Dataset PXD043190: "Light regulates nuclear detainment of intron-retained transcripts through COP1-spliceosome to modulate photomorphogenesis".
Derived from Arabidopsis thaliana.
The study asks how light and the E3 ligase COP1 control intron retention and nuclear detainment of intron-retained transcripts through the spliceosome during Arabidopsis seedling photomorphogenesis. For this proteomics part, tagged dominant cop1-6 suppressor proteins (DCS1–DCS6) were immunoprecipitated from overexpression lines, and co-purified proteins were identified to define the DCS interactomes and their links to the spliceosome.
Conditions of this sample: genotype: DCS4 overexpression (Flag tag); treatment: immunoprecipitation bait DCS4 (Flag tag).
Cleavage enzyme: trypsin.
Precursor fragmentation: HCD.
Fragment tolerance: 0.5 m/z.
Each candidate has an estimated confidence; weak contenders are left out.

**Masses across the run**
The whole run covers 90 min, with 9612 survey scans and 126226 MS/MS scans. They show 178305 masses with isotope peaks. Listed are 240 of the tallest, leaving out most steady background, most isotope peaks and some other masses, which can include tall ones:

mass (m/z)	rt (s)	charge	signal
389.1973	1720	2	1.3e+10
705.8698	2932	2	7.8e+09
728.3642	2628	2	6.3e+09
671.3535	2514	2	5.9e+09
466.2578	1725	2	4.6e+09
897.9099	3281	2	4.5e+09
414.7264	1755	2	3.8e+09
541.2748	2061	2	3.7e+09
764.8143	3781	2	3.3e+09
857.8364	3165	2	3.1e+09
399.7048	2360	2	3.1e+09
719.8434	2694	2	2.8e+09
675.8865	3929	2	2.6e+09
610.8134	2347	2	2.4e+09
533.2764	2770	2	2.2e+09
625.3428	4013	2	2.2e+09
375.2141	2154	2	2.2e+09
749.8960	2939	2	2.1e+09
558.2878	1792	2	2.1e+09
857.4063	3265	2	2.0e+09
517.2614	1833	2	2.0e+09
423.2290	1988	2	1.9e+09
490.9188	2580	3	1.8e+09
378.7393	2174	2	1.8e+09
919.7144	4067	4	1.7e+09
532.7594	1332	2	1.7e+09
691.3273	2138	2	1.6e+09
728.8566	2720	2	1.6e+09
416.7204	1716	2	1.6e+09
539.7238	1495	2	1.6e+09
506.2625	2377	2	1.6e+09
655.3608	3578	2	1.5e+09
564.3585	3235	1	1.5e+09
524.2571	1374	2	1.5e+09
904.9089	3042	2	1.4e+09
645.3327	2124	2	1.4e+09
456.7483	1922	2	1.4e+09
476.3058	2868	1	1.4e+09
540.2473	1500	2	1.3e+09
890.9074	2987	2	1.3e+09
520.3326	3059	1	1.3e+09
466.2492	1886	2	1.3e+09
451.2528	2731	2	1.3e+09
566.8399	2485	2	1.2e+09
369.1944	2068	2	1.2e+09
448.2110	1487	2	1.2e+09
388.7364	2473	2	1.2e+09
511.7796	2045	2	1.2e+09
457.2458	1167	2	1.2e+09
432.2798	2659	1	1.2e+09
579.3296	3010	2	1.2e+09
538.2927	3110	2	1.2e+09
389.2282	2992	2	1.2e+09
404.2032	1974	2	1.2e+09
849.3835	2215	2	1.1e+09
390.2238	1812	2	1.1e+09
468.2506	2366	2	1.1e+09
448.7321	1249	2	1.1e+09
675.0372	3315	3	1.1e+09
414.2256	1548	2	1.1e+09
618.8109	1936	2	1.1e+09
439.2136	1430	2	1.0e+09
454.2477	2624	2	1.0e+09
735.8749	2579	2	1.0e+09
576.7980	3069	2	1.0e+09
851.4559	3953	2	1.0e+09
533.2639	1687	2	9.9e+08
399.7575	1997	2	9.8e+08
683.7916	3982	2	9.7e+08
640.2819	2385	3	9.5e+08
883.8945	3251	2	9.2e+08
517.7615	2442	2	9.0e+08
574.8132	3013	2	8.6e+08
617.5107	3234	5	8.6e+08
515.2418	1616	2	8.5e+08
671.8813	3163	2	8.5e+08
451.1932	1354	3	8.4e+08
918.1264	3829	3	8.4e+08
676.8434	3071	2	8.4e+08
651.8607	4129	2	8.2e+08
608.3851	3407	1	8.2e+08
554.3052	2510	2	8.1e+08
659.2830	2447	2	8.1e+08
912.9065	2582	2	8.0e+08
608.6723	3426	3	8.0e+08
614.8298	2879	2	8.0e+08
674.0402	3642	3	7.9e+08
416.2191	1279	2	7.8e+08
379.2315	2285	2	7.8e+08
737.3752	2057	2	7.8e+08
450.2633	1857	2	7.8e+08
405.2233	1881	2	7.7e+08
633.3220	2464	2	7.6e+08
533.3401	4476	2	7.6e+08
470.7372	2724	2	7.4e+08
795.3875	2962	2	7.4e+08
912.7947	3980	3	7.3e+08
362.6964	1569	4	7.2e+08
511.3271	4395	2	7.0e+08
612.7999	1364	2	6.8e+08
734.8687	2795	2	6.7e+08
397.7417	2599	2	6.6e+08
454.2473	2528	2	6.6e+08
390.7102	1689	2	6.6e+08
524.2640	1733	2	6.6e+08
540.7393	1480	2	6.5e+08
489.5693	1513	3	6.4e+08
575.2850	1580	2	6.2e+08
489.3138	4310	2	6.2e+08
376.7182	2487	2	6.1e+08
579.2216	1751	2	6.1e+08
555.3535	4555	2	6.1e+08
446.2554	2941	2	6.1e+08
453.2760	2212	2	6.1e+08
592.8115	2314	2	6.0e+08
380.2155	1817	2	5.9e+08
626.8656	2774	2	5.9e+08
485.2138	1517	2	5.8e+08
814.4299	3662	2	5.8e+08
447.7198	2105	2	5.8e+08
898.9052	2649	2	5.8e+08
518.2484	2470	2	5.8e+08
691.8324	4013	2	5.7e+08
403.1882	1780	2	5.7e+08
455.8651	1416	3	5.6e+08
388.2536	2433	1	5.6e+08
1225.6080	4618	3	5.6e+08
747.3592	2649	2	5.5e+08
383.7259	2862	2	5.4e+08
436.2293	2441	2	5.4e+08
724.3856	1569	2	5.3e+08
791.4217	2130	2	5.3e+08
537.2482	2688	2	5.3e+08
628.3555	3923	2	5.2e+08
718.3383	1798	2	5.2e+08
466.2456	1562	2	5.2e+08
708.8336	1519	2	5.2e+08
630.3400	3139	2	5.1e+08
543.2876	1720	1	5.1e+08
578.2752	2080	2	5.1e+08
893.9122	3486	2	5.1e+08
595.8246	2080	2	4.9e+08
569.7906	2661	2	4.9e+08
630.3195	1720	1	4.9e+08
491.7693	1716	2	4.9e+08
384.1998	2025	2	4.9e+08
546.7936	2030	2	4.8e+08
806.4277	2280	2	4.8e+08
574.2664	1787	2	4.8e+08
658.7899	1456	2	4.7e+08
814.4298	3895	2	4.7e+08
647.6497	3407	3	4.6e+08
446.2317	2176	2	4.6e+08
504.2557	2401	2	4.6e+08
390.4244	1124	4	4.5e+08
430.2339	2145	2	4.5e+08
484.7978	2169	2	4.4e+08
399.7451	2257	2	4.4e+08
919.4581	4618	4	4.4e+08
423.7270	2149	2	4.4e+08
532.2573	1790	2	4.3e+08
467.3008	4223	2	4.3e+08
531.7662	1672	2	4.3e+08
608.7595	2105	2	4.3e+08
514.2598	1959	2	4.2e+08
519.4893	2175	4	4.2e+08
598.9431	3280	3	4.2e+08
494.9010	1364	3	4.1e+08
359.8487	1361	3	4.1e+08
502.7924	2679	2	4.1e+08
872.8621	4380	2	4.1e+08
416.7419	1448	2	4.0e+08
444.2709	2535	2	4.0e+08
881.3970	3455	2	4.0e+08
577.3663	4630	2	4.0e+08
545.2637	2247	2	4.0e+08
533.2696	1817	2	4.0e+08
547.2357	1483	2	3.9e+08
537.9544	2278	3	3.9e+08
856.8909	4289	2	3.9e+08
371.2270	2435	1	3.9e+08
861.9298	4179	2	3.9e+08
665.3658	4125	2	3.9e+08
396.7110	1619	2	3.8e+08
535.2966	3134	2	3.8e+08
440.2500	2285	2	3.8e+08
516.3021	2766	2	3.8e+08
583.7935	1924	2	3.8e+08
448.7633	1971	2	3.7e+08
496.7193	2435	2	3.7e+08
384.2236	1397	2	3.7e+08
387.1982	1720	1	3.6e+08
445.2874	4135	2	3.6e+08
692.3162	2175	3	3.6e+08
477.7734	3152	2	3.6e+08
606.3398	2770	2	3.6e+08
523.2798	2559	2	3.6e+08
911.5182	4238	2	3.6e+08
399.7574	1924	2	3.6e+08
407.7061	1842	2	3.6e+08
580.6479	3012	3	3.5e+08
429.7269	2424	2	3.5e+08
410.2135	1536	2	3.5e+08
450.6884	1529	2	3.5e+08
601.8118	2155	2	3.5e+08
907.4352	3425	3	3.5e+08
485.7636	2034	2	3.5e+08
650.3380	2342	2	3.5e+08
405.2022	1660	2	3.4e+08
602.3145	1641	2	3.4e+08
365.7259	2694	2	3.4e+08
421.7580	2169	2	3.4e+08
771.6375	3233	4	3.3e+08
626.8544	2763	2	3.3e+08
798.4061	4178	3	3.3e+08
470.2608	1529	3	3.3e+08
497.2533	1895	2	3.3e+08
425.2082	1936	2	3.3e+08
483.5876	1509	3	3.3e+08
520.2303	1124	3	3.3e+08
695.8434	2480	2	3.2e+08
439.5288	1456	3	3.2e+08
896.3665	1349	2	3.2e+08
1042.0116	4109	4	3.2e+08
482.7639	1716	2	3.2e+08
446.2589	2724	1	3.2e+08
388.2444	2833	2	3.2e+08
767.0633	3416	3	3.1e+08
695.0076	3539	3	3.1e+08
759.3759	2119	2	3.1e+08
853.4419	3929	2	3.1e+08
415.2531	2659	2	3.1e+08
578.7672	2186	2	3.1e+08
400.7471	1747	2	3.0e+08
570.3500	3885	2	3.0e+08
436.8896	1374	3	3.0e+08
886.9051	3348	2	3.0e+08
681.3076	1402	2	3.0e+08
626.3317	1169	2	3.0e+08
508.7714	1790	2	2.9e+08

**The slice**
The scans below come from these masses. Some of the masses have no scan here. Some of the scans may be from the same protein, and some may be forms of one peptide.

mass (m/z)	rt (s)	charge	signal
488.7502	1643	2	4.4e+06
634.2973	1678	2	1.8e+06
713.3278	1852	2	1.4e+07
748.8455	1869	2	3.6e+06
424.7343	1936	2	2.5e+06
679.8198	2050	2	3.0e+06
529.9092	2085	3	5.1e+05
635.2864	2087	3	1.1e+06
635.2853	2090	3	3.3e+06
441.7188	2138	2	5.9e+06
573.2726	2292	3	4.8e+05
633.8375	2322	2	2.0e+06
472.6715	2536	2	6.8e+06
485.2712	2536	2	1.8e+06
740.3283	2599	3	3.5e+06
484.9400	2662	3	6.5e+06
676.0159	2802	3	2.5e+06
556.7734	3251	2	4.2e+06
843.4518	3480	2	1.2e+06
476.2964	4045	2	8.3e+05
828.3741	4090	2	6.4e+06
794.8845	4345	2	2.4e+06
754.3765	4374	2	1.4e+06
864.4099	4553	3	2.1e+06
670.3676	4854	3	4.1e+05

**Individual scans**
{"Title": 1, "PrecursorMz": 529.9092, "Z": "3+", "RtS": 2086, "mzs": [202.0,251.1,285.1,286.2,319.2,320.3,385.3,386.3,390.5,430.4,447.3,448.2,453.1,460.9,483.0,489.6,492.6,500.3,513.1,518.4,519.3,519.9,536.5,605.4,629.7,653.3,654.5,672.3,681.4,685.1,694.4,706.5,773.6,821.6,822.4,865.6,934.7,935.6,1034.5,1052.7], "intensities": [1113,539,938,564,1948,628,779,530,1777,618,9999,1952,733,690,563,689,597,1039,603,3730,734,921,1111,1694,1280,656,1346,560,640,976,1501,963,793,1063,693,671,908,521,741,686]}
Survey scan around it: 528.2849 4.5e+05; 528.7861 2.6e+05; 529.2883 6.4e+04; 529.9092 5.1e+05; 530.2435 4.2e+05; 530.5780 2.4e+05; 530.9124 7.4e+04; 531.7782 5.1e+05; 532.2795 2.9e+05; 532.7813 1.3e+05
Peaks accounted for: 202.0 is b2 | 319.2 is y3 | 390.5 is y4 | 430.4 is y5-NH3 | 447.3 is y5 | 448.2 is y5 M+1 | 492.6 is b8 2+ | 500.3 is b4-NH3 or y6-H2O | 518.4 is y6 | 519.3 is y6 M+1 | 605.4 is y7 | 629.7 is y12 2+ | 654.5 is b5 | 685.1 is y13-H2O 2+ | 706.5 is y8 | 821.6 is y9 | 822.4 is y9 M+1 | 934.7 is y10 | 935.6 is y10 M+1 | 1052.7 is b9-H2O
Possible sequences:
1. SNEWHLDTSAGASGR (prob. 0.99)
Source protein: T1B9.16 protein (T1B9.16, Q9SFU8)

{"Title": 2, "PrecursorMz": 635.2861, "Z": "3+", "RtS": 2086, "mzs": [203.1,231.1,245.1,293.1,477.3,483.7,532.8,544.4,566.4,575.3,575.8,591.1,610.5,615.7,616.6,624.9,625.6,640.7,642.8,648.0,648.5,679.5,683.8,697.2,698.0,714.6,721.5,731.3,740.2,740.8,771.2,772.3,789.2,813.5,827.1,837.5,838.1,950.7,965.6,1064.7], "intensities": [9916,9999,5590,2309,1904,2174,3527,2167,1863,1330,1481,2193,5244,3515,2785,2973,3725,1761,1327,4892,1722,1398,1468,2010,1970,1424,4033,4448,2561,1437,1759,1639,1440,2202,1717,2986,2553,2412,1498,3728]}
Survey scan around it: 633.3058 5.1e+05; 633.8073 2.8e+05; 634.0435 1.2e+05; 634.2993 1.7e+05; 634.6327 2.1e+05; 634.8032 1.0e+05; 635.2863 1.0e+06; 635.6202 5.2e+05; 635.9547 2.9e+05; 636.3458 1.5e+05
Peaks accounted for: none
Possible sequences: unassigned

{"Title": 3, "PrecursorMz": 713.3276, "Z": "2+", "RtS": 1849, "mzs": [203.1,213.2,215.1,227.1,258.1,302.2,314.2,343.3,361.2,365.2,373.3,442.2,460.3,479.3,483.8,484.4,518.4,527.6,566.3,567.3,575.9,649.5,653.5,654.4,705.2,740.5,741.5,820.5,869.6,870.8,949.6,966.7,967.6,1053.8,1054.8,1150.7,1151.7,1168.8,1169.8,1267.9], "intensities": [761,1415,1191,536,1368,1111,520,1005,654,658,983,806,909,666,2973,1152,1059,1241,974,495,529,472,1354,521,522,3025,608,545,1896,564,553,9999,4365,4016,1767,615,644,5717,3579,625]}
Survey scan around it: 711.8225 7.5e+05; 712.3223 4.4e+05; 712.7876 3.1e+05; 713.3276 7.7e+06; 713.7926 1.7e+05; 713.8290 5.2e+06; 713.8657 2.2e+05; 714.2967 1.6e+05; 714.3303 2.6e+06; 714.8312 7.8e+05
Peaks accounted for: 258.1 is b3 | 365.2 is y3 | 373.3 is b4 | 442.2 is b5-H2O | 460.3 is b5 | 479.3 is y4 | 483.8 is y9 2+ | 518.4 is y10-H2O 2+ | 527.6 is y10 2+ | 566.3 is y5 | 575.9 is y11-H2O 2+ | 653.5 is y6 | 654.4 is y6 M+1 | 740.5 is y7 | 741.5 is y7 M+1 | 869.6 is y8 | 870.8 is y8 M+1 | 949.6 is y9-NH3 | 966.7 is y9 | 967.6 is y9 M+1 | 1053.8 is y10 | 1054.8 is y10 M+1 | 1150.7 is y11-H2O | 1151.7 is y11-NH3 | 1168.8 is y11 | 1169.8 is y11 M+1 | 1267.9 is y12
Possible sequences:
1. SAVDSPESSSNFAK (prob. 0.99)
Source protein: At2g24860/F27C12.22 (At2g24860, Q9SK46)

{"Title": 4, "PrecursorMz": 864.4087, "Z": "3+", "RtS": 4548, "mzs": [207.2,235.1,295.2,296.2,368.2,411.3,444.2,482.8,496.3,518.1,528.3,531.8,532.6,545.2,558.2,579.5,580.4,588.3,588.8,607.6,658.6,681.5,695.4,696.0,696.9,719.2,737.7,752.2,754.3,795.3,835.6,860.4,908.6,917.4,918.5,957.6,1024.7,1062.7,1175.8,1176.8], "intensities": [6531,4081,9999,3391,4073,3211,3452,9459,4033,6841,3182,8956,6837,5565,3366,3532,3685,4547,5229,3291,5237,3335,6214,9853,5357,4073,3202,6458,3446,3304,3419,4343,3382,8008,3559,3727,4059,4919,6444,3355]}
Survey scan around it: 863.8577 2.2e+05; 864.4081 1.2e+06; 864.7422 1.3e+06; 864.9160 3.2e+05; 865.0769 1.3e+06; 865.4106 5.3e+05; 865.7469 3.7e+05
Peaks accounted for: 295.2 is y2 | 368.2 is b3 | 496.3 is b4 | 531.8 is b9 2+ | 545.2 is y4 | 695.4 is b12 2+ | 737.7 is b20 3+ | 752.2 is b13 2+ | 860.4 is b15 2+ | 917.4 is b17 2+ | 1062.7 is b9 | 1175.8 is b10 | 1176.8 is b10 M+1
Possible sequences:
1. DHDKPIQEVIVDLTDGGVDYSFE (prob. 0.90)
Source protein: Alcohol dehydrogenase class-3 (ADH2, Q96533)

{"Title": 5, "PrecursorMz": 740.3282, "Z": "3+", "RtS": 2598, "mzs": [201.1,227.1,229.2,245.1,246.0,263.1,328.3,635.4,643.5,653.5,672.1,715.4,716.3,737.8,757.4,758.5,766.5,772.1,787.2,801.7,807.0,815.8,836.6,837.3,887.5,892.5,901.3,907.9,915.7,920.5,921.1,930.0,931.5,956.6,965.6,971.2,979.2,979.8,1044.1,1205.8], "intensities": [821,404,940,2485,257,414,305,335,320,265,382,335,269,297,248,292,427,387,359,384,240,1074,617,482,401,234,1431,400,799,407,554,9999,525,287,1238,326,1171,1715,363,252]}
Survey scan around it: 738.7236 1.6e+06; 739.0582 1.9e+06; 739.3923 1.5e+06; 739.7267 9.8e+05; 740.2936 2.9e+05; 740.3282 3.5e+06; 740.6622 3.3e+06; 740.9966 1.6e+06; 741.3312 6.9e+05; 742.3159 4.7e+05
Peaks accounted for: 201.1 is a2 | 229.2 is b2 | 245.1 is y2-H2O | 263.1 is y2 | 328.3 is b3 | 635.4 is b6-H2O | 653.5 is b6 | 772.1 is b14 2+ | 836.6 is b15 2+ | 901.3 is b16 2+ | 920.5 is b17-H2O 2+ | 979.2 is b18 2+
Possible sequences:
1. DLVTSHFDSGRPTEEEGVED (prob. 0.90)
Source protein: Coatomer subunit beta'-2 (At1g52360, Q9C827)

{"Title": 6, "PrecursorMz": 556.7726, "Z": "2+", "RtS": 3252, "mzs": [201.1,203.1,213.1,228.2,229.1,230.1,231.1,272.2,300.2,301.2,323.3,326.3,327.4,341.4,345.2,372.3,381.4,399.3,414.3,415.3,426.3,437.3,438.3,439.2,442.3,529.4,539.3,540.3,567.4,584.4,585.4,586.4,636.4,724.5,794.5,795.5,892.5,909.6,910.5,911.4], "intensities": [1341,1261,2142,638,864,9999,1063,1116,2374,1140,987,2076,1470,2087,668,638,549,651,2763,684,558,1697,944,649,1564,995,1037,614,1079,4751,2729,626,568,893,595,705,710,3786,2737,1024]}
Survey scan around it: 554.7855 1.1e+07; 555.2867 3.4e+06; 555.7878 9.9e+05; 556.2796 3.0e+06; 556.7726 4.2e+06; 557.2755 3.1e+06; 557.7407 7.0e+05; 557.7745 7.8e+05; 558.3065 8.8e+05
Peaks accounted for: 213.1 is y2-NH3 | 230.1 is y2 | 272.2 is a2 | 300.2 is b2 | 345.2 is y3 | 414.3 is b3 | 415.3 is b3 M+1 | 442.3 is y4 | 529.4 is y5 | 567.4 is b5-NH3 | 584.4 is b5 | 795.5 is y8-H2O
Possible sequences:
1. IWNLGSPDPN (prob. 0.99)
Source protein: Coatomer subunit beta'-2 (At1g52360, Q9C827) (or a close relative)

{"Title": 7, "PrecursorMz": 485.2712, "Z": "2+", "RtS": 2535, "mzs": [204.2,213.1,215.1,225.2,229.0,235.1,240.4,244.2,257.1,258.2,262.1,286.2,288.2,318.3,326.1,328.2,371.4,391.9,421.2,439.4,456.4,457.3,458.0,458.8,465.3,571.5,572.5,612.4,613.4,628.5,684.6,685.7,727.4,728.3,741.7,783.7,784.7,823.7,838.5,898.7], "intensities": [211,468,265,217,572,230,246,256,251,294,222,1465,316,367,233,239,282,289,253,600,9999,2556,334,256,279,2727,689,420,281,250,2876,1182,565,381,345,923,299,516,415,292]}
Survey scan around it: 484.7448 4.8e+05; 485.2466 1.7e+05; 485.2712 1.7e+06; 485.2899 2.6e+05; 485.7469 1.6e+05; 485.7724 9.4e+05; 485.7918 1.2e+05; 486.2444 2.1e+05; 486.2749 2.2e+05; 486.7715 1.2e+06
Peaks accounted for: 258.2 is a3 | 286.2 is b3 | 288.2 is y2 | 371.4 is a4 | 439.4 is y4-NH3 | 456.4 is y4 | 457.3 is y4 M+1 | 571.5 is y5 | 572.5 is y5 M+1 | 684.6 is y6 | 685.7 is y6 M+1 | 783.7 is y7 | 784.7 is y7 M+1 | 898.7 is y8
Possible sequences:
1. ADVLDPALR (prob. 0.98)
Source protein: ATP-dependent zinc metalloprotease FTSH 7, chloroplastic (FTSH7, Q9SD67) (or a close relative)

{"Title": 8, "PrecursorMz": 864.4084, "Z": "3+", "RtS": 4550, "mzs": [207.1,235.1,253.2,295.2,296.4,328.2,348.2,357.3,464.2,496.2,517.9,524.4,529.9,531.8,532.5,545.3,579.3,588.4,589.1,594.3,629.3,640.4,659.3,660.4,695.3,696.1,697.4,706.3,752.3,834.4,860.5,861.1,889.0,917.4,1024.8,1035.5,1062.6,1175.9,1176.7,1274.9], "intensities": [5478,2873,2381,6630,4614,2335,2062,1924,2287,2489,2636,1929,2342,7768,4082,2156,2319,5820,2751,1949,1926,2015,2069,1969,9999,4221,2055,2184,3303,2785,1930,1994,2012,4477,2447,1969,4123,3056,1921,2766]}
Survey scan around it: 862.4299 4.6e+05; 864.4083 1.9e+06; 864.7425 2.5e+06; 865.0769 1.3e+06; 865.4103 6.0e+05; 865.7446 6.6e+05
The same precursor as scan 4 and at about the same time. The peaks in common include that scan's b4, b9, b9 2+, b12 2+, b13 2+, b17 2+, y2 and y4.
Peaks accounted for: 235.1 is b2-H2O | 253.2 is b2 | 295.2 is y2 | 464.2 is b12 3+ | 496.2 is b4 | 531.8 is b9 2+ | 545.3 is y4 | 588.4 is b10 2+ | 695.3 is b12 2+ | 706.3 is b6 | 752.3 is b13 2+ | 834.4 is b7 | 917.4 is b17 2+ | 1062.6 is b9
Possible sequences:
1. DHDKPIQEVIVDLTDGGVDYSFE (prob. 0.99)
Source protein: Alcohol dehydrogenase class-3 (ADH2, Q96533)

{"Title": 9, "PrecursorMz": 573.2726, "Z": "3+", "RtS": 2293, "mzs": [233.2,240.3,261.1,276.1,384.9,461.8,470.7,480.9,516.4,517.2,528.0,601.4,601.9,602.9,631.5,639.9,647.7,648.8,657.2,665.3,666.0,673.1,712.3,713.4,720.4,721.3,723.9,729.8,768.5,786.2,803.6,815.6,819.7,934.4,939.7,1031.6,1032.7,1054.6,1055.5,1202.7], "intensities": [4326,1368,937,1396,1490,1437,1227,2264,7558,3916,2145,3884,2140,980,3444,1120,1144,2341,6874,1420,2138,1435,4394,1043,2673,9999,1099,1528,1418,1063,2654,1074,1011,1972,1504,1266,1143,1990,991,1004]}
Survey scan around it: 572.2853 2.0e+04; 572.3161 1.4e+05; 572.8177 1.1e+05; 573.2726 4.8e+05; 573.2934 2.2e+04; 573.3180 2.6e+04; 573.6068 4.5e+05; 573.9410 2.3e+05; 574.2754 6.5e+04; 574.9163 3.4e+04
Peaks accounted for: 233.2 is a2 | 261.1 is b2 | 384.9 is y7 2+ | 470.7 is y9 2+ | 516.4 is y5 | 528.0 is y10 2+ | 601.4 is y11 2+ | 631.5 is y6 | 665.3 is y12 2+ | 720.4 is y13-H2O 2+ | 729.8 is y13 2+ | 768.5 is y7 | 939.7 is y9 | 1054.6 is y10 | 1055.5 is y10 M+1 | 1202.7 is b10
Possible sequences:
1. IFQQFDGNHDGGLNR (prob. 0.99)
Source protein: Uncharacterized TPR repeat-containing protein At1g05150 (At1g05150, O23052)

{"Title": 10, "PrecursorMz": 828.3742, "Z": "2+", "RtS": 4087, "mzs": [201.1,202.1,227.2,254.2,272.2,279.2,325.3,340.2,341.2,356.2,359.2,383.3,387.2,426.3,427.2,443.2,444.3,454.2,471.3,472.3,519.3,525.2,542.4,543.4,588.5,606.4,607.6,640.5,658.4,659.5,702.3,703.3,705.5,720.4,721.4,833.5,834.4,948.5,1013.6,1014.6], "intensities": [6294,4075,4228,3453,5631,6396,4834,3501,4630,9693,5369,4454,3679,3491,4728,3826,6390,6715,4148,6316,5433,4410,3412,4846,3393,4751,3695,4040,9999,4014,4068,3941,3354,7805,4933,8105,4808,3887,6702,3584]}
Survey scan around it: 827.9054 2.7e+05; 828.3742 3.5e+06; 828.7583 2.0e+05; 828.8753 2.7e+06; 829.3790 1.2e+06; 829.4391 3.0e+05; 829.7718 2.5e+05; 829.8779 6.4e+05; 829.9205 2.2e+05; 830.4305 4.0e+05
Peaks accounted for: 254.2 is b3-H2O | 272.2 is b3 | 279.2 is y2 | 341.2 is b4-H2O | 359.2 is b4 | 472.3 is b5 | 543.4 is b6 | 658.4 is b7 | 659.5 is b7 M+1
Possible sequences:
1. AAESLADPEEYSNLF (prob. 0.99)
Source protein: Coatomer subunit beta'-2 (At1g52360, Q9C827) (or a close relative)

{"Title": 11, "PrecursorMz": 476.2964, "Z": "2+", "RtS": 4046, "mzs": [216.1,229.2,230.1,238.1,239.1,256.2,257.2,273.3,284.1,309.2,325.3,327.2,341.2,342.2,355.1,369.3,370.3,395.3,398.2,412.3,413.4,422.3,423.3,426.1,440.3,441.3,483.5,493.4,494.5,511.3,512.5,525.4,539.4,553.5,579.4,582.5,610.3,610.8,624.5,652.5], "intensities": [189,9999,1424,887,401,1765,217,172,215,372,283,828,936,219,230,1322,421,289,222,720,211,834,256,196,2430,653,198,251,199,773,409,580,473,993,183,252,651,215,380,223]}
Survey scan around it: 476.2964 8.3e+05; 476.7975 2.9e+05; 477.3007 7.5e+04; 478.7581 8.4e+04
Peaks accounted for: 229.2 is y2 | 341.2 is b3 | 395.3 is y4-H2O | 412.3 is a4 | 422.3 is b4-H2O | 440.3 is b4 | 441.3 is b4 M+1 | 511.3 is a5 | 539.4 is b5
Possible sequences:
1. QVLVVSPPL (prob. 0.95)
Source protein: Peptide methionine sulfoxide reductase A4, chloroplastic (MSR4, P54150)

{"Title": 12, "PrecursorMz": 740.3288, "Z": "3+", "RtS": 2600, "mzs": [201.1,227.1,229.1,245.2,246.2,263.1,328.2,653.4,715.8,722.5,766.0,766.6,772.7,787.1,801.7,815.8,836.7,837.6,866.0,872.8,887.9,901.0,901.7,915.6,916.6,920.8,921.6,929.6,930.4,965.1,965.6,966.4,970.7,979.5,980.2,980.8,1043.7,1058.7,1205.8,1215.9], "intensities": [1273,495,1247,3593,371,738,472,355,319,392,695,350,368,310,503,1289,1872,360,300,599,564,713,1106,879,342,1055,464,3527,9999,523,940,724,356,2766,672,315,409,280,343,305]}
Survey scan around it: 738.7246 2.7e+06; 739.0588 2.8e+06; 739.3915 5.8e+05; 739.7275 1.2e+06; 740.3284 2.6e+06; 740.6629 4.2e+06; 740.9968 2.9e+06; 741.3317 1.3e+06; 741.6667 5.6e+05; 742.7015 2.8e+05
Same precursor as scan 5 and at about the same time. Recurring here: scan 5's b2, b3, b6, b15 2+, b16 2+ and y2.
Peaks accounted for: 201.1 is a2 | 229.1 is b2 | 245.2 is y2-H2O | 263.1 is y2 | 328.2 is b3 | 653.4 is b6 | 836.7 is b15 2+ | 901.0 is b16 2+ | 915.6 is b8 | 916.6 is b8 M+1 | 920.8 is b17-H2O 2+ or b17-NH3 2+ | 929.6 is b17 2+
Possible sequences:
1. DLVTSHFDSGRPTEEEGVED (prob. 0.99)
Source protein: Coatomer subunit beta'-2 (At1g52360, Q9C827)

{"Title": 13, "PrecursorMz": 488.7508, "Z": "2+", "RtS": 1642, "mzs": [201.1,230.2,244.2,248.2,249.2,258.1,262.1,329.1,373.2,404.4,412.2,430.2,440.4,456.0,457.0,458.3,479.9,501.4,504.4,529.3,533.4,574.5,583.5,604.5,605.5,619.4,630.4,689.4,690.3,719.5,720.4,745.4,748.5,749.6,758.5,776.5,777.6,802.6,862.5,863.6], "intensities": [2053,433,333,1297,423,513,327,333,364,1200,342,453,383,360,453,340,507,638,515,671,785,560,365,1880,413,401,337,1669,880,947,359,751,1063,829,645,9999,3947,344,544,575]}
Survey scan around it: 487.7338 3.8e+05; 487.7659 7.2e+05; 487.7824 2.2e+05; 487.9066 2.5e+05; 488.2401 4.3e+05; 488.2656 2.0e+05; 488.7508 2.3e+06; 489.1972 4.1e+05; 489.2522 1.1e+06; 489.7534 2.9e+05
Peaks accounted for: 201.1 is b2 | 248.2 is y2 | 373.2 is b4 | 404.4 is y4 | 479.9 is precursor-H2O 2+ | 533.4 is y5 | 604.5 is y6 | 605.5 is y6 M+1 | 630.4 is b7 | 719.5 is y7 | 720.4 is y7 M+1 | 758.5 is y8-H2O | 776.5 is y8 | 777.6 is y8 M+1
Possible sequences:
1. SLGDAEGVTK (prob. 0.99)
Source protein: Coatomer subunit beta'-2 (At1g52360, Q9C827)

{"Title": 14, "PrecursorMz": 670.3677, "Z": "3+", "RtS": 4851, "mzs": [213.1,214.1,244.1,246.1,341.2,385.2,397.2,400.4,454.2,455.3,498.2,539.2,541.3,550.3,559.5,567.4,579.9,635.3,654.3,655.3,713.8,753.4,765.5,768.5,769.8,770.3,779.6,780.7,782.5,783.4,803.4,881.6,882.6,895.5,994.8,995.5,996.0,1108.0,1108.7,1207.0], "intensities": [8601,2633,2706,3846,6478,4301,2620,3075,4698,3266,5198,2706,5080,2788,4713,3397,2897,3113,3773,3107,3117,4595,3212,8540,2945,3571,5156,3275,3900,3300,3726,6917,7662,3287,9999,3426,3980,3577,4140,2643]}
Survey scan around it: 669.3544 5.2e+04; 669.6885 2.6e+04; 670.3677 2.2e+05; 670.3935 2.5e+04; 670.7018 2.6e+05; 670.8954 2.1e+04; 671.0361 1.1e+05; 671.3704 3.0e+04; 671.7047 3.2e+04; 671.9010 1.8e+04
Peaks accounted for: 213.1 is b2 | 246.1 is y2 | 498.2 is b10 2+ | 768.5 is b8 | 803.4 is y8 | 881.6 is b9 | 882.6 is b18 2+ | 994.8 is b10 | 1207.0 is b12
Possible sequences:
1. IVSGAPNEILLVLDGNTGLN (prob. 0.80)
2. another sequence or form (prob. 0.20)
Source protein: Cell division protein FtsY homolog, chloroplastic (CPFTSY, O80842), if the peptide is right

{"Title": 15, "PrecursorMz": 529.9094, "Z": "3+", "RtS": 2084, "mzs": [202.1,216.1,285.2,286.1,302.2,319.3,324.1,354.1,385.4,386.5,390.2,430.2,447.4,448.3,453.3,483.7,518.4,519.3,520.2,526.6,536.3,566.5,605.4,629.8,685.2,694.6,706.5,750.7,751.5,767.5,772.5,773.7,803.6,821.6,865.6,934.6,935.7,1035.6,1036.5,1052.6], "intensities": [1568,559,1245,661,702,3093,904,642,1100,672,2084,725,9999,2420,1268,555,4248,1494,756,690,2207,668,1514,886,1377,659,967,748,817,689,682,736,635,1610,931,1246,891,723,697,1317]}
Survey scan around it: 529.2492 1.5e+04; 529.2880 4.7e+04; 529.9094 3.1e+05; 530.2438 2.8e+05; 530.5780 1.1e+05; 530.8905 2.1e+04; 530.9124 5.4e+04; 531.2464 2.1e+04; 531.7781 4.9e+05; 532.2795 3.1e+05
The same precursor as scan 1 and at about the same time. The peaks in common include scan 1's y3, y4, y5, y6, y7, y8, y9 and y10.
Peaks accounted for: 202.1 is b2 | 302.2 is y3-NH3 | 319.3 is y3 | 354.1 is y8 2+ | 390.2 is y4 | 430.2 is y5-NH3 | 447.4 is y5 | 448.3 is y5 M+1 | 518.4 is y6 | 519.3 is y6 M+1 | 605.4 is y7 | 706.5 is y8 | 767.5 is b6 | 821.6 is y9 | 934.6 is y10 | 935.7 is y10 M+1 | 1052.6 is b9-H2O
Possible sequences:
1. SNEWHLDTSAGASGR (prob. 0.99)
Source protein: T1B9.16 protein (T1B9.16, Q9SFU8)

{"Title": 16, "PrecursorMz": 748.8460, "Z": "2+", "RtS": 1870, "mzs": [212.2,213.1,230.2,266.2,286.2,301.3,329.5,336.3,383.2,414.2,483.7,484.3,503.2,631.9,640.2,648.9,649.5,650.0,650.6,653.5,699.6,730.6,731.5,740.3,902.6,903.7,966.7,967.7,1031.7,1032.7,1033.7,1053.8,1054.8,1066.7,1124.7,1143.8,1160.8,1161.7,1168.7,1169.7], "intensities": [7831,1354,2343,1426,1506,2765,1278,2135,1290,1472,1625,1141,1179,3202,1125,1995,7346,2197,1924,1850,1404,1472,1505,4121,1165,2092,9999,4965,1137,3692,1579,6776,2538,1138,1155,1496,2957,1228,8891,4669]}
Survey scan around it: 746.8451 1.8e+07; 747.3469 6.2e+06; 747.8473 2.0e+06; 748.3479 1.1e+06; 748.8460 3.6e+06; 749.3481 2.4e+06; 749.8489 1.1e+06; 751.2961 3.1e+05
Compared with scan 3, the neutral mass is about 71.04 Da heavier. Shared peaks include that scan's y6, y9, y10 and y11. Moved by the same mass: that scan's b3 to 329.5 (b4 here).
Peaks accounted for: 212.2 is b3-H2O | 230.2 is b3 | 301.3 is a4 | 329.5 is b4 | 653.5 is y6 | 966.7 is y9 | 967.7 is y9 M+1 | 1053.8 is y10 | 1054.8 is y10 M+1 | 1168.7 is y11 | 1169.7 is y11 M+1
Possible sequences:
1. ASAVDSPESSSNFAK (prob. 0.90)
Source protein: At2g24860/F27C12.22 (At2g24860, Q9SK46)

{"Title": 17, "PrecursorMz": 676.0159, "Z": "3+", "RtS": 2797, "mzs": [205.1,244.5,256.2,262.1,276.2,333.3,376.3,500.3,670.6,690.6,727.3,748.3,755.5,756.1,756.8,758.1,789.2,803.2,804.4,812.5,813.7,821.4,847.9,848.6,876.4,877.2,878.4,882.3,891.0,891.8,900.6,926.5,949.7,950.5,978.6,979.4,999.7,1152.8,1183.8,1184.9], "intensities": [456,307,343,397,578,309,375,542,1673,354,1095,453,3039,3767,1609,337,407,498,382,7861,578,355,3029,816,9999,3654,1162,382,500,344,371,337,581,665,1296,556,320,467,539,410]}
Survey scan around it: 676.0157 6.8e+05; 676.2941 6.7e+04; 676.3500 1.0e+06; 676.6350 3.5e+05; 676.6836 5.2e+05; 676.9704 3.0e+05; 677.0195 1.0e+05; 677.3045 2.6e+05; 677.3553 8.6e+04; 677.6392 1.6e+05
Peaks accounted for: 276.2 is b3 | 333.3 is b4 | 670.6 is y12 2+ | 727.3 is y13 2+ | 748.3 is y6 | 755.5 is y14 2+ | 847.9 is y16 2+ | 876.4 is y17 2+ | 949.7 is y18 2+
Possible sequences:
1. AGFGALGIRPSPPGREESVE (prob. 0.99)
Source protein: Protoporphyrinogen oxidase 1, chloroplastic (PPOX1, P55826)

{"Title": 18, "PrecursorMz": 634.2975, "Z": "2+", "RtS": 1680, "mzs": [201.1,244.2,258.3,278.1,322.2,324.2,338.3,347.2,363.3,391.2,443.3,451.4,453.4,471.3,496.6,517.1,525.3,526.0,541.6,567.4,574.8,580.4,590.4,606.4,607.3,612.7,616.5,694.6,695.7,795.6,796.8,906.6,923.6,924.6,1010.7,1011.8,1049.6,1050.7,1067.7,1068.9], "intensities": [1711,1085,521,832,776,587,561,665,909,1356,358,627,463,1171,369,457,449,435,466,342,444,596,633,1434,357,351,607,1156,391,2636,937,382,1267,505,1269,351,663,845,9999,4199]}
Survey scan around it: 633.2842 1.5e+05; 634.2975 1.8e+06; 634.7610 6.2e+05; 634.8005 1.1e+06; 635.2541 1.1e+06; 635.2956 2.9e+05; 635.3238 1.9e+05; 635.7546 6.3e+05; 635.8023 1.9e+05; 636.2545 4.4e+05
Peaks accounted for: 201.1 is b2 | 258.3 is b3 | 322.2 is y2 | 451.4 is y3 | 580.4 is y4 | 694.6 is y5 | 695.7 is y5 M+1 | 795.6 is y6 | 906.6 is y7-NH3 | 923.6 is y7 | 924.6 is y7 M+1 | 1010.7 is y8 | 1011.8 is y8 M+1 | 1049.6 is y9-H2O | 1050.7 is y9-NH3 | 1067.7 is y9 | 1068.9 is y9 M+1
Possible sequences:
1. TVGSQTNEEFR (prob. 0.99)
Source protein: HXXXD-type acyl-transferase family protein (At5g67150, A0A5S9YI09)

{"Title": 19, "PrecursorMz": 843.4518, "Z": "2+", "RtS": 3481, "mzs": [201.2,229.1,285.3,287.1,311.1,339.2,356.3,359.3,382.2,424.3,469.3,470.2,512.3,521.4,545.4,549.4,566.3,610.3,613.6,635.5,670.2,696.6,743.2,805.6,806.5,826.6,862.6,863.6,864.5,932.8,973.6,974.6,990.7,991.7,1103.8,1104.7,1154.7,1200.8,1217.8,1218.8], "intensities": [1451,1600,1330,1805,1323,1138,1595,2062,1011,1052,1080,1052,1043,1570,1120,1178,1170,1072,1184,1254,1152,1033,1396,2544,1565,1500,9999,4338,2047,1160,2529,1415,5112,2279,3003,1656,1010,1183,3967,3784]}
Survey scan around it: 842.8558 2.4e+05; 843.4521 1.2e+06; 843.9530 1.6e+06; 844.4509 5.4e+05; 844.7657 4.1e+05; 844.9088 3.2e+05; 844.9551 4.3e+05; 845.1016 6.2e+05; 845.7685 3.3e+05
Peaks accounted for: 356.3 is b4 | 359.3 is y3 | 469.3 is b5 | 545.4 is y5 | 696.6 is b7 | 805.6 is y7 | 806.5 is y7 M+1 | 862.6 is y8 | 863.6 is y8 M+1 | 973.6 is y9-NH3 | 974.6 is y9-NH3 M+1 | 990.7 is y9 | 991.7 is y9 M+1 | 1103.8 is y10 | 1104.7 is y10 M+1 | 1200.8 is y11-NH3 | 1217.8 is y11 | 1218.8 is y11 M+1
Possible sequences:
1. AIGNLNLQGPYADALR (prob. 0.99)
Source protein: Alpha-glucan phosphorylase 2, cytosolic (PHS2, Q9SD76)

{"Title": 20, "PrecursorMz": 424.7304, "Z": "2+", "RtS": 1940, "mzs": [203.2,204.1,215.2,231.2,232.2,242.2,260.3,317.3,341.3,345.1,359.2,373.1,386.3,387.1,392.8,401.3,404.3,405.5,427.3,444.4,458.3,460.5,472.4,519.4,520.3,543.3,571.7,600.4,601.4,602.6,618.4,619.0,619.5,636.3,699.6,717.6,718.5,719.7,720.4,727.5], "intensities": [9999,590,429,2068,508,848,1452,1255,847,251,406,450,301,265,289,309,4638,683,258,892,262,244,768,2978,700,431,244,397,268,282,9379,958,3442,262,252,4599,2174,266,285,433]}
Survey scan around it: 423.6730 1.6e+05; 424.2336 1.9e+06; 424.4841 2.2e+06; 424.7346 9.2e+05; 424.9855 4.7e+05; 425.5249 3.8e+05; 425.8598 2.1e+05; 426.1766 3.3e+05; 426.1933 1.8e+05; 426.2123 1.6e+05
Peaks accounted for: 203.2 is a2 | 231.2 is b2 | 242.2 is y2-H2O | 260.3 is y2 | 317.3 is y3 | 386.3 is y4-H2O | 404.3 is y4 | 405.5 is y4 M+1 | 427.3 is b4-H2O | 519.4 is y5 | 520.3 is y5 M+1 | 600.4 is y6-H2O | 618.4 is y6 | 717.6 is y7 | 718.5 is y7 M+1
Possible sequences:
1. MVVDSGLK (prob. 0.99)
Source protein: Protoporphyrinogen oxidase 1, chloroplastic (PPOX1, P55826)

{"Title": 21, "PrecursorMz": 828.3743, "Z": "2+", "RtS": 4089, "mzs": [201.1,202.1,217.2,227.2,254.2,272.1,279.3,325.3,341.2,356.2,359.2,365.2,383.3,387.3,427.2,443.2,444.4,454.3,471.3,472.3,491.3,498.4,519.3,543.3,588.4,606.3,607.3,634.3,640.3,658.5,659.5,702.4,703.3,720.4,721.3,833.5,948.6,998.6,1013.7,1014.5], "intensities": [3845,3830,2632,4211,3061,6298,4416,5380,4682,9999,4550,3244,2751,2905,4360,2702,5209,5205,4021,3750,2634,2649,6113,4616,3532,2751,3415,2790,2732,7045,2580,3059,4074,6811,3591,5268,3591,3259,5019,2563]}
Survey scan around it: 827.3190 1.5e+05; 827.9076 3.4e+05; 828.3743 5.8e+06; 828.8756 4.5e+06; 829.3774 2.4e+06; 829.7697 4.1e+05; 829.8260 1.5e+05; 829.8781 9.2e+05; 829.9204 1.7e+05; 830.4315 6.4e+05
The same precursor as scan 10 and at about the same time. Recurring here: that scan's b3, b4, b6, b7 and y2.
Peaks accounted for: 254.2 is b3-H2O | 272.1 is b3 | 279.3 is y2 | 341.2 is b4-H2O | 359.2 is b4 | 454.3 is b5-H2O | 543.3 is b6 | 640.3 is b7-H2O | 658.5 is b7 | 659.5 is b7 M+1 | 998.6 is y8 | 1013.7 is b10 | 1014.5 is b10 M+1
Possible sequences:
1. AAESLADPEEYSNLF (prob. 0.99)
Source protein: Coatomer subunit beta'-2 (At1g52360, Q9C827) (or a close relative)

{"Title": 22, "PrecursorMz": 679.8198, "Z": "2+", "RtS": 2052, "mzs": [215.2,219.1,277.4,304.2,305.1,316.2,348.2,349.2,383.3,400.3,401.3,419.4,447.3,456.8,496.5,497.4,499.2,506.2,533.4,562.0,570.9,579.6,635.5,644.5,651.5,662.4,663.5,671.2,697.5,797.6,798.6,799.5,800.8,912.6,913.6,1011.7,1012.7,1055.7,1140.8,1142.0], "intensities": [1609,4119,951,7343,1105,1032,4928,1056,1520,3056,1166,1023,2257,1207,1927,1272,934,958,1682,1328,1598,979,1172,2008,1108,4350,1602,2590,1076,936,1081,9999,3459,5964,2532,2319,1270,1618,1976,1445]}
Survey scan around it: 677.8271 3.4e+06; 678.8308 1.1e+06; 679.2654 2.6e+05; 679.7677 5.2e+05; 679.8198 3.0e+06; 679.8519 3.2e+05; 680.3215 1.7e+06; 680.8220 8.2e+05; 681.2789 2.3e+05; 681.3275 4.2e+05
Peaks accounted for: 219.1 is b2 | 304.2 is y2 | 348.2 is b3 | 400.3 is y6 2+ | 419.4 is y3 or a4 | 447.3 is b4 | 456.8 is y7 2+ | 533.4 is y4 | 570.9 is y9 2+ | 644.5 is y10 2+ or y5-H2O | 662.4 is y5 | 663.5 is y5 M+1 | 671.2 is precursor-H2O 2+ | 697.5 is b6 | 798.6 is a7 | 799.5 is y6 | 912.6 is y7 | 913.6 is y7 M+1 | 1011.7 is y8 | 1012.7 is y8 M+1 | 1055.7 is b9 | 1140.8 is y9 | 1142.0 is y9 M+1
Possible sequences:
1. AFEVLHENDER (prob. 0.99)
Source protein: Coatomer subunit beta'-2 (At1g52360, Q9C827) (or a close relative)

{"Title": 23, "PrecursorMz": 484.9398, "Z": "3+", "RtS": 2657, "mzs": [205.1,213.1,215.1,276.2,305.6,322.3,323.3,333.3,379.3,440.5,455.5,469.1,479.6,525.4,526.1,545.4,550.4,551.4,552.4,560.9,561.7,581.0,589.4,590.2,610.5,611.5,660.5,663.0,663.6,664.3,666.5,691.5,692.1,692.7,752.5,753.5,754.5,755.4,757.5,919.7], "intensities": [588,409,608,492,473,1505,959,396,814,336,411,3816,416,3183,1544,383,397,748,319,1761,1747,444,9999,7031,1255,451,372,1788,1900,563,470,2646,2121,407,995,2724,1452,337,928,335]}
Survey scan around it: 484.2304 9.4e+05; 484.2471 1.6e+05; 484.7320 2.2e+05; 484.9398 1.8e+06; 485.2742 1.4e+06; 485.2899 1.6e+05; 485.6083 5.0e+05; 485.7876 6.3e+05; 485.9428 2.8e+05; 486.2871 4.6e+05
Relative to scan 17, this peptide measures about 573.23 Da lighter. Shared peaks include scan 17's b3 and b4. Moved by the same mass, divided by the ion's charge: scan 17's y13 2+ to 440.5 (y8 2+ here), y14 2+ to 469.1 (y9 2+ here), y16 2+ to 560.9 (y11 2+ here), y17 2+ to 589.4 (y12 2+ here), y18 2+ to 663.0 (y13 2+ here).
Peaks accounted for: 215.1 is y2-NH3 | 276.2 is b3 | 333.3 is b4 | 440.5 is y8 2+ | 469.1 is y9 2+ | 525.4 is y10 2+ | 560.9 is y11 2+ | 589.4 is y12 2+ | 610.5 is y6 | 663.0 is y13 2+ | 691.5 is y14 2+
Possible sequences:
1. AGFGALGIRPSPPGR (prob. 0.99)
Source protein: Protoporphyrinogen oxidase 1, chloroplastic (PPOX1, P55826)

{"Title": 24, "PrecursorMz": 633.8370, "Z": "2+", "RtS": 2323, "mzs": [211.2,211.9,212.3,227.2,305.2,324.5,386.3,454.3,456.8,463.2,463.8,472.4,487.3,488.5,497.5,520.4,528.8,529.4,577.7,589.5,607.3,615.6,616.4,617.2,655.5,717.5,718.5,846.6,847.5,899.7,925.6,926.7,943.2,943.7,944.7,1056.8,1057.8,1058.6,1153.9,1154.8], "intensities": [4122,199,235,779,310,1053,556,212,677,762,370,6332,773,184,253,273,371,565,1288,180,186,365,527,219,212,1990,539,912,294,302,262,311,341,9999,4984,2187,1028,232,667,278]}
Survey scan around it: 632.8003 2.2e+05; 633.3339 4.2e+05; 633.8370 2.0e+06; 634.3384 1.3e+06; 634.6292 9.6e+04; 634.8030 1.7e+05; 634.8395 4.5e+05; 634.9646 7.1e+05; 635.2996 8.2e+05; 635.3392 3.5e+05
Peaks accounted for: 211.2 is b2 | 324.5 is b3 | 386.3 is y3 | 472.4 is y8 2+ | 487.3 is y4 | 488.5 is y4 M+1 | 577.7 is y10 2+ | 616.4 is y5 | 717.5 is y6 | 718.5 is y6 M+1 | 846.6 is y7 | 847.5 is y7 M+1 | 925.6 is y8-H2O | 926.7 is y8-NH3 | 943.7 is y8 | 944.7 is y8 M+1 | 1056.8 is y9 | 1057.8 is y9 M+1 | 1153.9 is y10 | 1154.8 is y10 M+1
Possible sequences:
1. IPLPETETPNR (prob. 0.99)
Source protein: HXXXD-type acyl-transferase family protein (At5g67150, A0A5S9YI09)

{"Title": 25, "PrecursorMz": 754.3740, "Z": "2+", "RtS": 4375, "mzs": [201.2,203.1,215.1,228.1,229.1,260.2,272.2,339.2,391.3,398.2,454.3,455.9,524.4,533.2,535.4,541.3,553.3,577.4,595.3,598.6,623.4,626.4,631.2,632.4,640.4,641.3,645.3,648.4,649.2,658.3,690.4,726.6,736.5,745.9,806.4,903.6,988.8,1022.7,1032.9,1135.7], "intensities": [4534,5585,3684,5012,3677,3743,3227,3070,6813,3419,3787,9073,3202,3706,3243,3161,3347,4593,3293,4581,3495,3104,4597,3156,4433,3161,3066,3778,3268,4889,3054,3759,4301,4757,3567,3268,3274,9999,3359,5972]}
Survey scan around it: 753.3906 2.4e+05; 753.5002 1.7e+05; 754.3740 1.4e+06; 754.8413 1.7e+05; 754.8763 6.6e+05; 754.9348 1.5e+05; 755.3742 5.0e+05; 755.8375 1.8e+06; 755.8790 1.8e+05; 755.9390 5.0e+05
Peaks accounted for: 203.1 is y2 | 228.1 is b2 | 391.3 is b3 | 577.4 is b4 | 648.4 is b5 | 658.3 is y7 | 1022.7 is b9 | 1135.7 is b10
Possible sequences:
1. NLYWADSGDLVAIA (prob. 0.99)
Source protein: Coatomer subunit beta'-2 (At1g52360, Q9C827) (or a close relative)

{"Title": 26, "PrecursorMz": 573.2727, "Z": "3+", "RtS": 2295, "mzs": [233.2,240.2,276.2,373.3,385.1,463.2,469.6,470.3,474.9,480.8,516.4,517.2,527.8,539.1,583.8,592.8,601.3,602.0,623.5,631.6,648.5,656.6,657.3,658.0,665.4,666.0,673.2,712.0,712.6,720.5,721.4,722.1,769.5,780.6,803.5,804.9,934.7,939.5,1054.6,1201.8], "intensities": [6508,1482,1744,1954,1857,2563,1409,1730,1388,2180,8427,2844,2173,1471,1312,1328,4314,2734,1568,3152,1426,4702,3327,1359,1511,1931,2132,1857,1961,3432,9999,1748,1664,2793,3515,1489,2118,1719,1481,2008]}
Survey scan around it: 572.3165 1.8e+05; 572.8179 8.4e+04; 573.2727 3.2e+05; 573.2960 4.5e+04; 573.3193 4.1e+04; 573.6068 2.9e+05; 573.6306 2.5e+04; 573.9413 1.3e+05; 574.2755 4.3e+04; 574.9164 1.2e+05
The same precursor as scan 9 and at about the same time. The peaks in common include that scan's y6, y7 2+, y9, y9 2+, y10, y10 2+, y11 2+ and y12 2+.
Peaks accounted for: 233.2 is a2 | 385.1 is y7 2+ | 470.3 is y9 2+ | 516.4 is y5 | 517.2 is y5 M+1 | 527.8 is y10 2+ | 601.3 is y11 2+ | 631.6 is y6 | 656.6 is y12-H2O 2+ | 665.4 is y12 2+ | 720.5 is y13-H2O 2+ | 939.5 is y9 | 1054.6 is y10 | 1201.8 is y11
Possible sequences:
1. IFQQFDGNHDGGLNR (prob. 0.99)
Source protein: Uncharacterized TPR repeat-containing protein At1g05150 (At1g05150, O23052)

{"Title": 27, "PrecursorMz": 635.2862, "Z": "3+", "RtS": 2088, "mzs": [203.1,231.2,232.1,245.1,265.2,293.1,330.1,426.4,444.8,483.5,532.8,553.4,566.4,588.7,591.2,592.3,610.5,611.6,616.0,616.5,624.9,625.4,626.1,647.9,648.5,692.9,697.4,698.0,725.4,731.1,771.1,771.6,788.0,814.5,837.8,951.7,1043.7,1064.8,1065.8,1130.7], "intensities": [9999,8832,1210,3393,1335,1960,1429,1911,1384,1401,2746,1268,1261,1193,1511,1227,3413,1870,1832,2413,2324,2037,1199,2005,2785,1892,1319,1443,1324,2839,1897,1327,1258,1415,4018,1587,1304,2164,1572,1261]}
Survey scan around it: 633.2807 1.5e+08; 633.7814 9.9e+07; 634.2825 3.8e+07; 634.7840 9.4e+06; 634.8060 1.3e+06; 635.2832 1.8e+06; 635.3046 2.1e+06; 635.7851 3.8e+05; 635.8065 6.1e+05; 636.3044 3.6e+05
Peaks accounted for: 203.1 is a2 | 231.2 is b2 | 245.1 is y2-H2O | 330.1 is b3 | 426.4 is y3 | 591.2 is b11 2+ or b16 3+ | 610.5 is y5 | 625.4 is y11-H2O 2+ | 647.9 is b12 2+ | 731.1 is b14-H2O 2+ | 788.0 is y14 2+ | 837.8 is y15 2+ | 1043.7 is b10 | 1130.7 is y10
Possible sequences:
1. TEVGYSHGIVHNPSYED (prob. 0.70)
2. another sequence or form (prob. 0.30)
Source protein: Peptide methionine sulfoxide reductase A4, chloroplastic (MSR4, P54150), if the peptide is right

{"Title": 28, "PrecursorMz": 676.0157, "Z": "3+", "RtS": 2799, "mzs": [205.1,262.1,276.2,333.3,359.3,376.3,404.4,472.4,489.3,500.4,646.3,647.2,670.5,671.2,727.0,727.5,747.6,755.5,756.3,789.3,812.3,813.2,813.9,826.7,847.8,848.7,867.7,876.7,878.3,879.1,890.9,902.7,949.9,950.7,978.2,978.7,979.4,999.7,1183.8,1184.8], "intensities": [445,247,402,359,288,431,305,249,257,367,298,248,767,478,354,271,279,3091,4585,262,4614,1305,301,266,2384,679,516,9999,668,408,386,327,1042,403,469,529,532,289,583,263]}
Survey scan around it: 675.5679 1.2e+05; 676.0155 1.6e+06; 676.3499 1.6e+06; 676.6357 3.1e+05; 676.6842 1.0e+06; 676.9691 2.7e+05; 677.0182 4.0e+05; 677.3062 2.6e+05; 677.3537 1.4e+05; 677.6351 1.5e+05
Same precursor as scan 17 and at about the same time. The peaks in common include that scan's b3, b4, y13 2+, y14 2+, y16 2+ and y18 2+.
Peaks accounted for: 276.2 is b3 | 333.3 is b4 | 404.4 is b5 | 727.0 is y13 2+ | 755.5 is y14 2+ | 812.3 is y15 2+ | 826.7 is b9-NH3 | 847.8 is y16 2+ | 890.9 is b18 2+ | 902.7 is y8 | 949.9 is y18 2+ | 978.2 is y19 2+ | 999.7 is y9 | 1183.8 is y11 | 1184.8 is y11 M+1
Possible sequences:
1. AGFGALGIRPSPPGREESVE (prob. 0.99)
Source protein: Protoporphyrinogen oxidase 1, chloroplastic (PPOX1, P55826)

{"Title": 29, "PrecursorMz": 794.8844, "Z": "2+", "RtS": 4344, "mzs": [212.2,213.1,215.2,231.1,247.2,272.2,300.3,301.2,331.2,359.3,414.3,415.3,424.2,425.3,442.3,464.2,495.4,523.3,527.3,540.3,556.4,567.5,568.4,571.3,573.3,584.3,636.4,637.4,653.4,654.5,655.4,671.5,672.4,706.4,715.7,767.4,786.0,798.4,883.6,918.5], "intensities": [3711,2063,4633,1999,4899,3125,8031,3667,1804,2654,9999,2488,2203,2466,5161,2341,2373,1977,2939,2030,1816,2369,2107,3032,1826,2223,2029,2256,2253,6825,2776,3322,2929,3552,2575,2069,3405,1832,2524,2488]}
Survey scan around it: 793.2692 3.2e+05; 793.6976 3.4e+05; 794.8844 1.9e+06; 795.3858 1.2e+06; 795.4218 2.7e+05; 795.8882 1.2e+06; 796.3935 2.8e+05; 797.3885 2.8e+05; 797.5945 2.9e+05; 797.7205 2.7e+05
Relative to scan 6, this peptide measures about 476.22 Da heavier. Shared peaks include scan 6's b2, b3 and b5. Shifted by that mass: that scan's y2 to 706.4 (y6 here), y4 to 918.5 (y8 here).
Peaks accounted for: 247.2 is y2 | 272.2 is a2 | 300.3 is b2 | 331.2 is y3-NH3 | 414.3 is b3 | 415.3 is b3 M+1 | 495.4 is y4 | 527.3 is b4 | 556.4 is a5 | 567.5 is b5-NH3 | 584.3 is b5 | 653.4 is b6-H2O | 654.5 is b6-NH3 | 655.4 is b6-NH3 M+1 | 671.5 is b6 | 706.4 is y6 | 786.0 is precursor-H2O 2+ | 883.6 is b8 | 918.5 is y8
Possible sequences:
1. IWNLGSPDPNFTLD (prob. 0.99)
Source protein: Coatomer subunit beta'-2 (At1g52360, Q9C827) (or a close relative)

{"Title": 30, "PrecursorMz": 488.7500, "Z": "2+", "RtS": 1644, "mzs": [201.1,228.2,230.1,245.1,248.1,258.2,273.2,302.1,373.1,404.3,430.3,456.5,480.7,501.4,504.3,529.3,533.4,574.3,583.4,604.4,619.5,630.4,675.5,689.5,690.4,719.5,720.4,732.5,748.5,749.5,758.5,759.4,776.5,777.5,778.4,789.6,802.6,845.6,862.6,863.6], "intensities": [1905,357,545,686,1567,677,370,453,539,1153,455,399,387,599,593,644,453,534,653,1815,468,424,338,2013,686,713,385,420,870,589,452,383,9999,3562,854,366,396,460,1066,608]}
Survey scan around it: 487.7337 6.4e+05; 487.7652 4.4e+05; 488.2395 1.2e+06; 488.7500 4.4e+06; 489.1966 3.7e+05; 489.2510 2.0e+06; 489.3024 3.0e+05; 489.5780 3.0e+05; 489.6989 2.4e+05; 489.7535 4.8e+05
The same precursor as scan 13 and at about the same time. Recurring here: scan 13's b4, b7, y2, y4, y5, y6, y7 and y8.
Peaks accounted for: 201.1 is b2 | 248.1 is y2 | 258.2 is b3 | 373.1 is b4 | 404.3 is y4 | 533.4 is y5 | 604.4 is y6 | 630.4 is b7 | 719.5 is y7 | 720.4 is y7 M+1 | 758.5 is y8-H2O | 776.5 is y8 | 777.5 is y8 M+1
Possible sequences:
1. SLGDAEGVTK (prob. 0.99)
Source protein: Coatomer subunit beta'-2 (At1g52360, Q9C827)

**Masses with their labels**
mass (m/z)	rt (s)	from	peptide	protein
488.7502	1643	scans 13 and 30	SLGDAEGVTK	At1g52360
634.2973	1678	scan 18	TVGSQTNEEFR	HXXXD-type acyl-transferase family protein (A0A5S9YI09)
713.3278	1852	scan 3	SAVDSPESSSNFAK	At2g24860/F27C12.22 (Q9SK46)
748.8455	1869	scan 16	ASAVDSPESSSNFAK	At2g24860/F27C12.22 (Q9SK46)
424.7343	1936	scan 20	MVVDSGLK	PPOX1
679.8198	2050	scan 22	AFEVLHENDER	At1g52360 (or a close relative)
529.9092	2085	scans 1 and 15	SNEWHLDTSAGASGR	T1B9.16
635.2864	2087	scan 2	unlabelled	-
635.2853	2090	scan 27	TEVGYSHGIVHNPSYED (uncertain)	MSR4, if the peptide is right
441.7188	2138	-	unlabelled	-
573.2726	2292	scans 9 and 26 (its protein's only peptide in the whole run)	IFQQFDGNHDGGLNR	At1g05150 (rests on one peptide)
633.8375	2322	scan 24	IPLPETETPNR	HXXXD-type acyl-transferase family protein (A0A5S9YI09)
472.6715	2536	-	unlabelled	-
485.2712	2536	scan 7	ADVLDPALR	FTSH7 (or a close relative)
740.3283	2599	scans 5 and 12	DLVTSHFDSGRPTEEEGVED	At1g52360
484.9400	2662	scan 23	AGFGALGIRPSPPGR	PPOX1
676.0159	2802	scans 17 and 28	AGFGALGIRPSPPGREESVE	PPOX1
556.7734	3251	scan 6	IWNLGSPDPN	At1g52360 (or a close relative)
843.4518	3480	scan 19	AIGNLNLQGPYADALR	PHS2
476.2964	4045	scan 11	QVLVVSPPL	MSR4
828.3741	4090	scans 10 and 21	AAESLADPEEYSNLF	At1g52360 (or a close relative)
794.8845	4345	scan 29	IWNLGSPDPNFTLD	At1g52360 (or a close relative)
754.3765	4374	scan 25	NLYWADSGDLVAIA	At1g52360 (or a close relative)
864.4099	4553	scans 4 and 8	DHDKPIQEVIVDLTDGGVDYSFE	ADH2
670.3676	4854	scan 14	IVSGAPNEILLVLDGNTGLN (uncertain)	CPFTSY, if the peptide is right

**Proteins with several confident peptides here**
- Scans 3 and 16: 2 peptides of At2g24860/F27C12.22 (At2g24860, Q9SK46). These scans cover residues 45-59 of its 144 residues.
- Scans 5, 6, 10, 12, 13, 21, 22, 25, 29 and 30: 7 peptides of Coatomer subunit beta'-2 (At1g52360, Q9C827). These scans cover residues 169-182, 468-481, 494-524, 706-715 and 785-799 of its 926 residues. 5 of the peptides could also come from a close relative.
- Scans 17, 20, 23 and 28: 3 peptides of Protoporphyrinogen oxidase 1, chloroplastic (PPOX1, P55826). These scans cover residues 125-132 and 176-195 of its 537 residues.
- Scans 18 and 24: 2 peptides of HXXXD-type acyl-transferase family protein (At5g67150, A0A5S9YI09). These scans cover residues 217-227 and 343-353 of its 448 residues.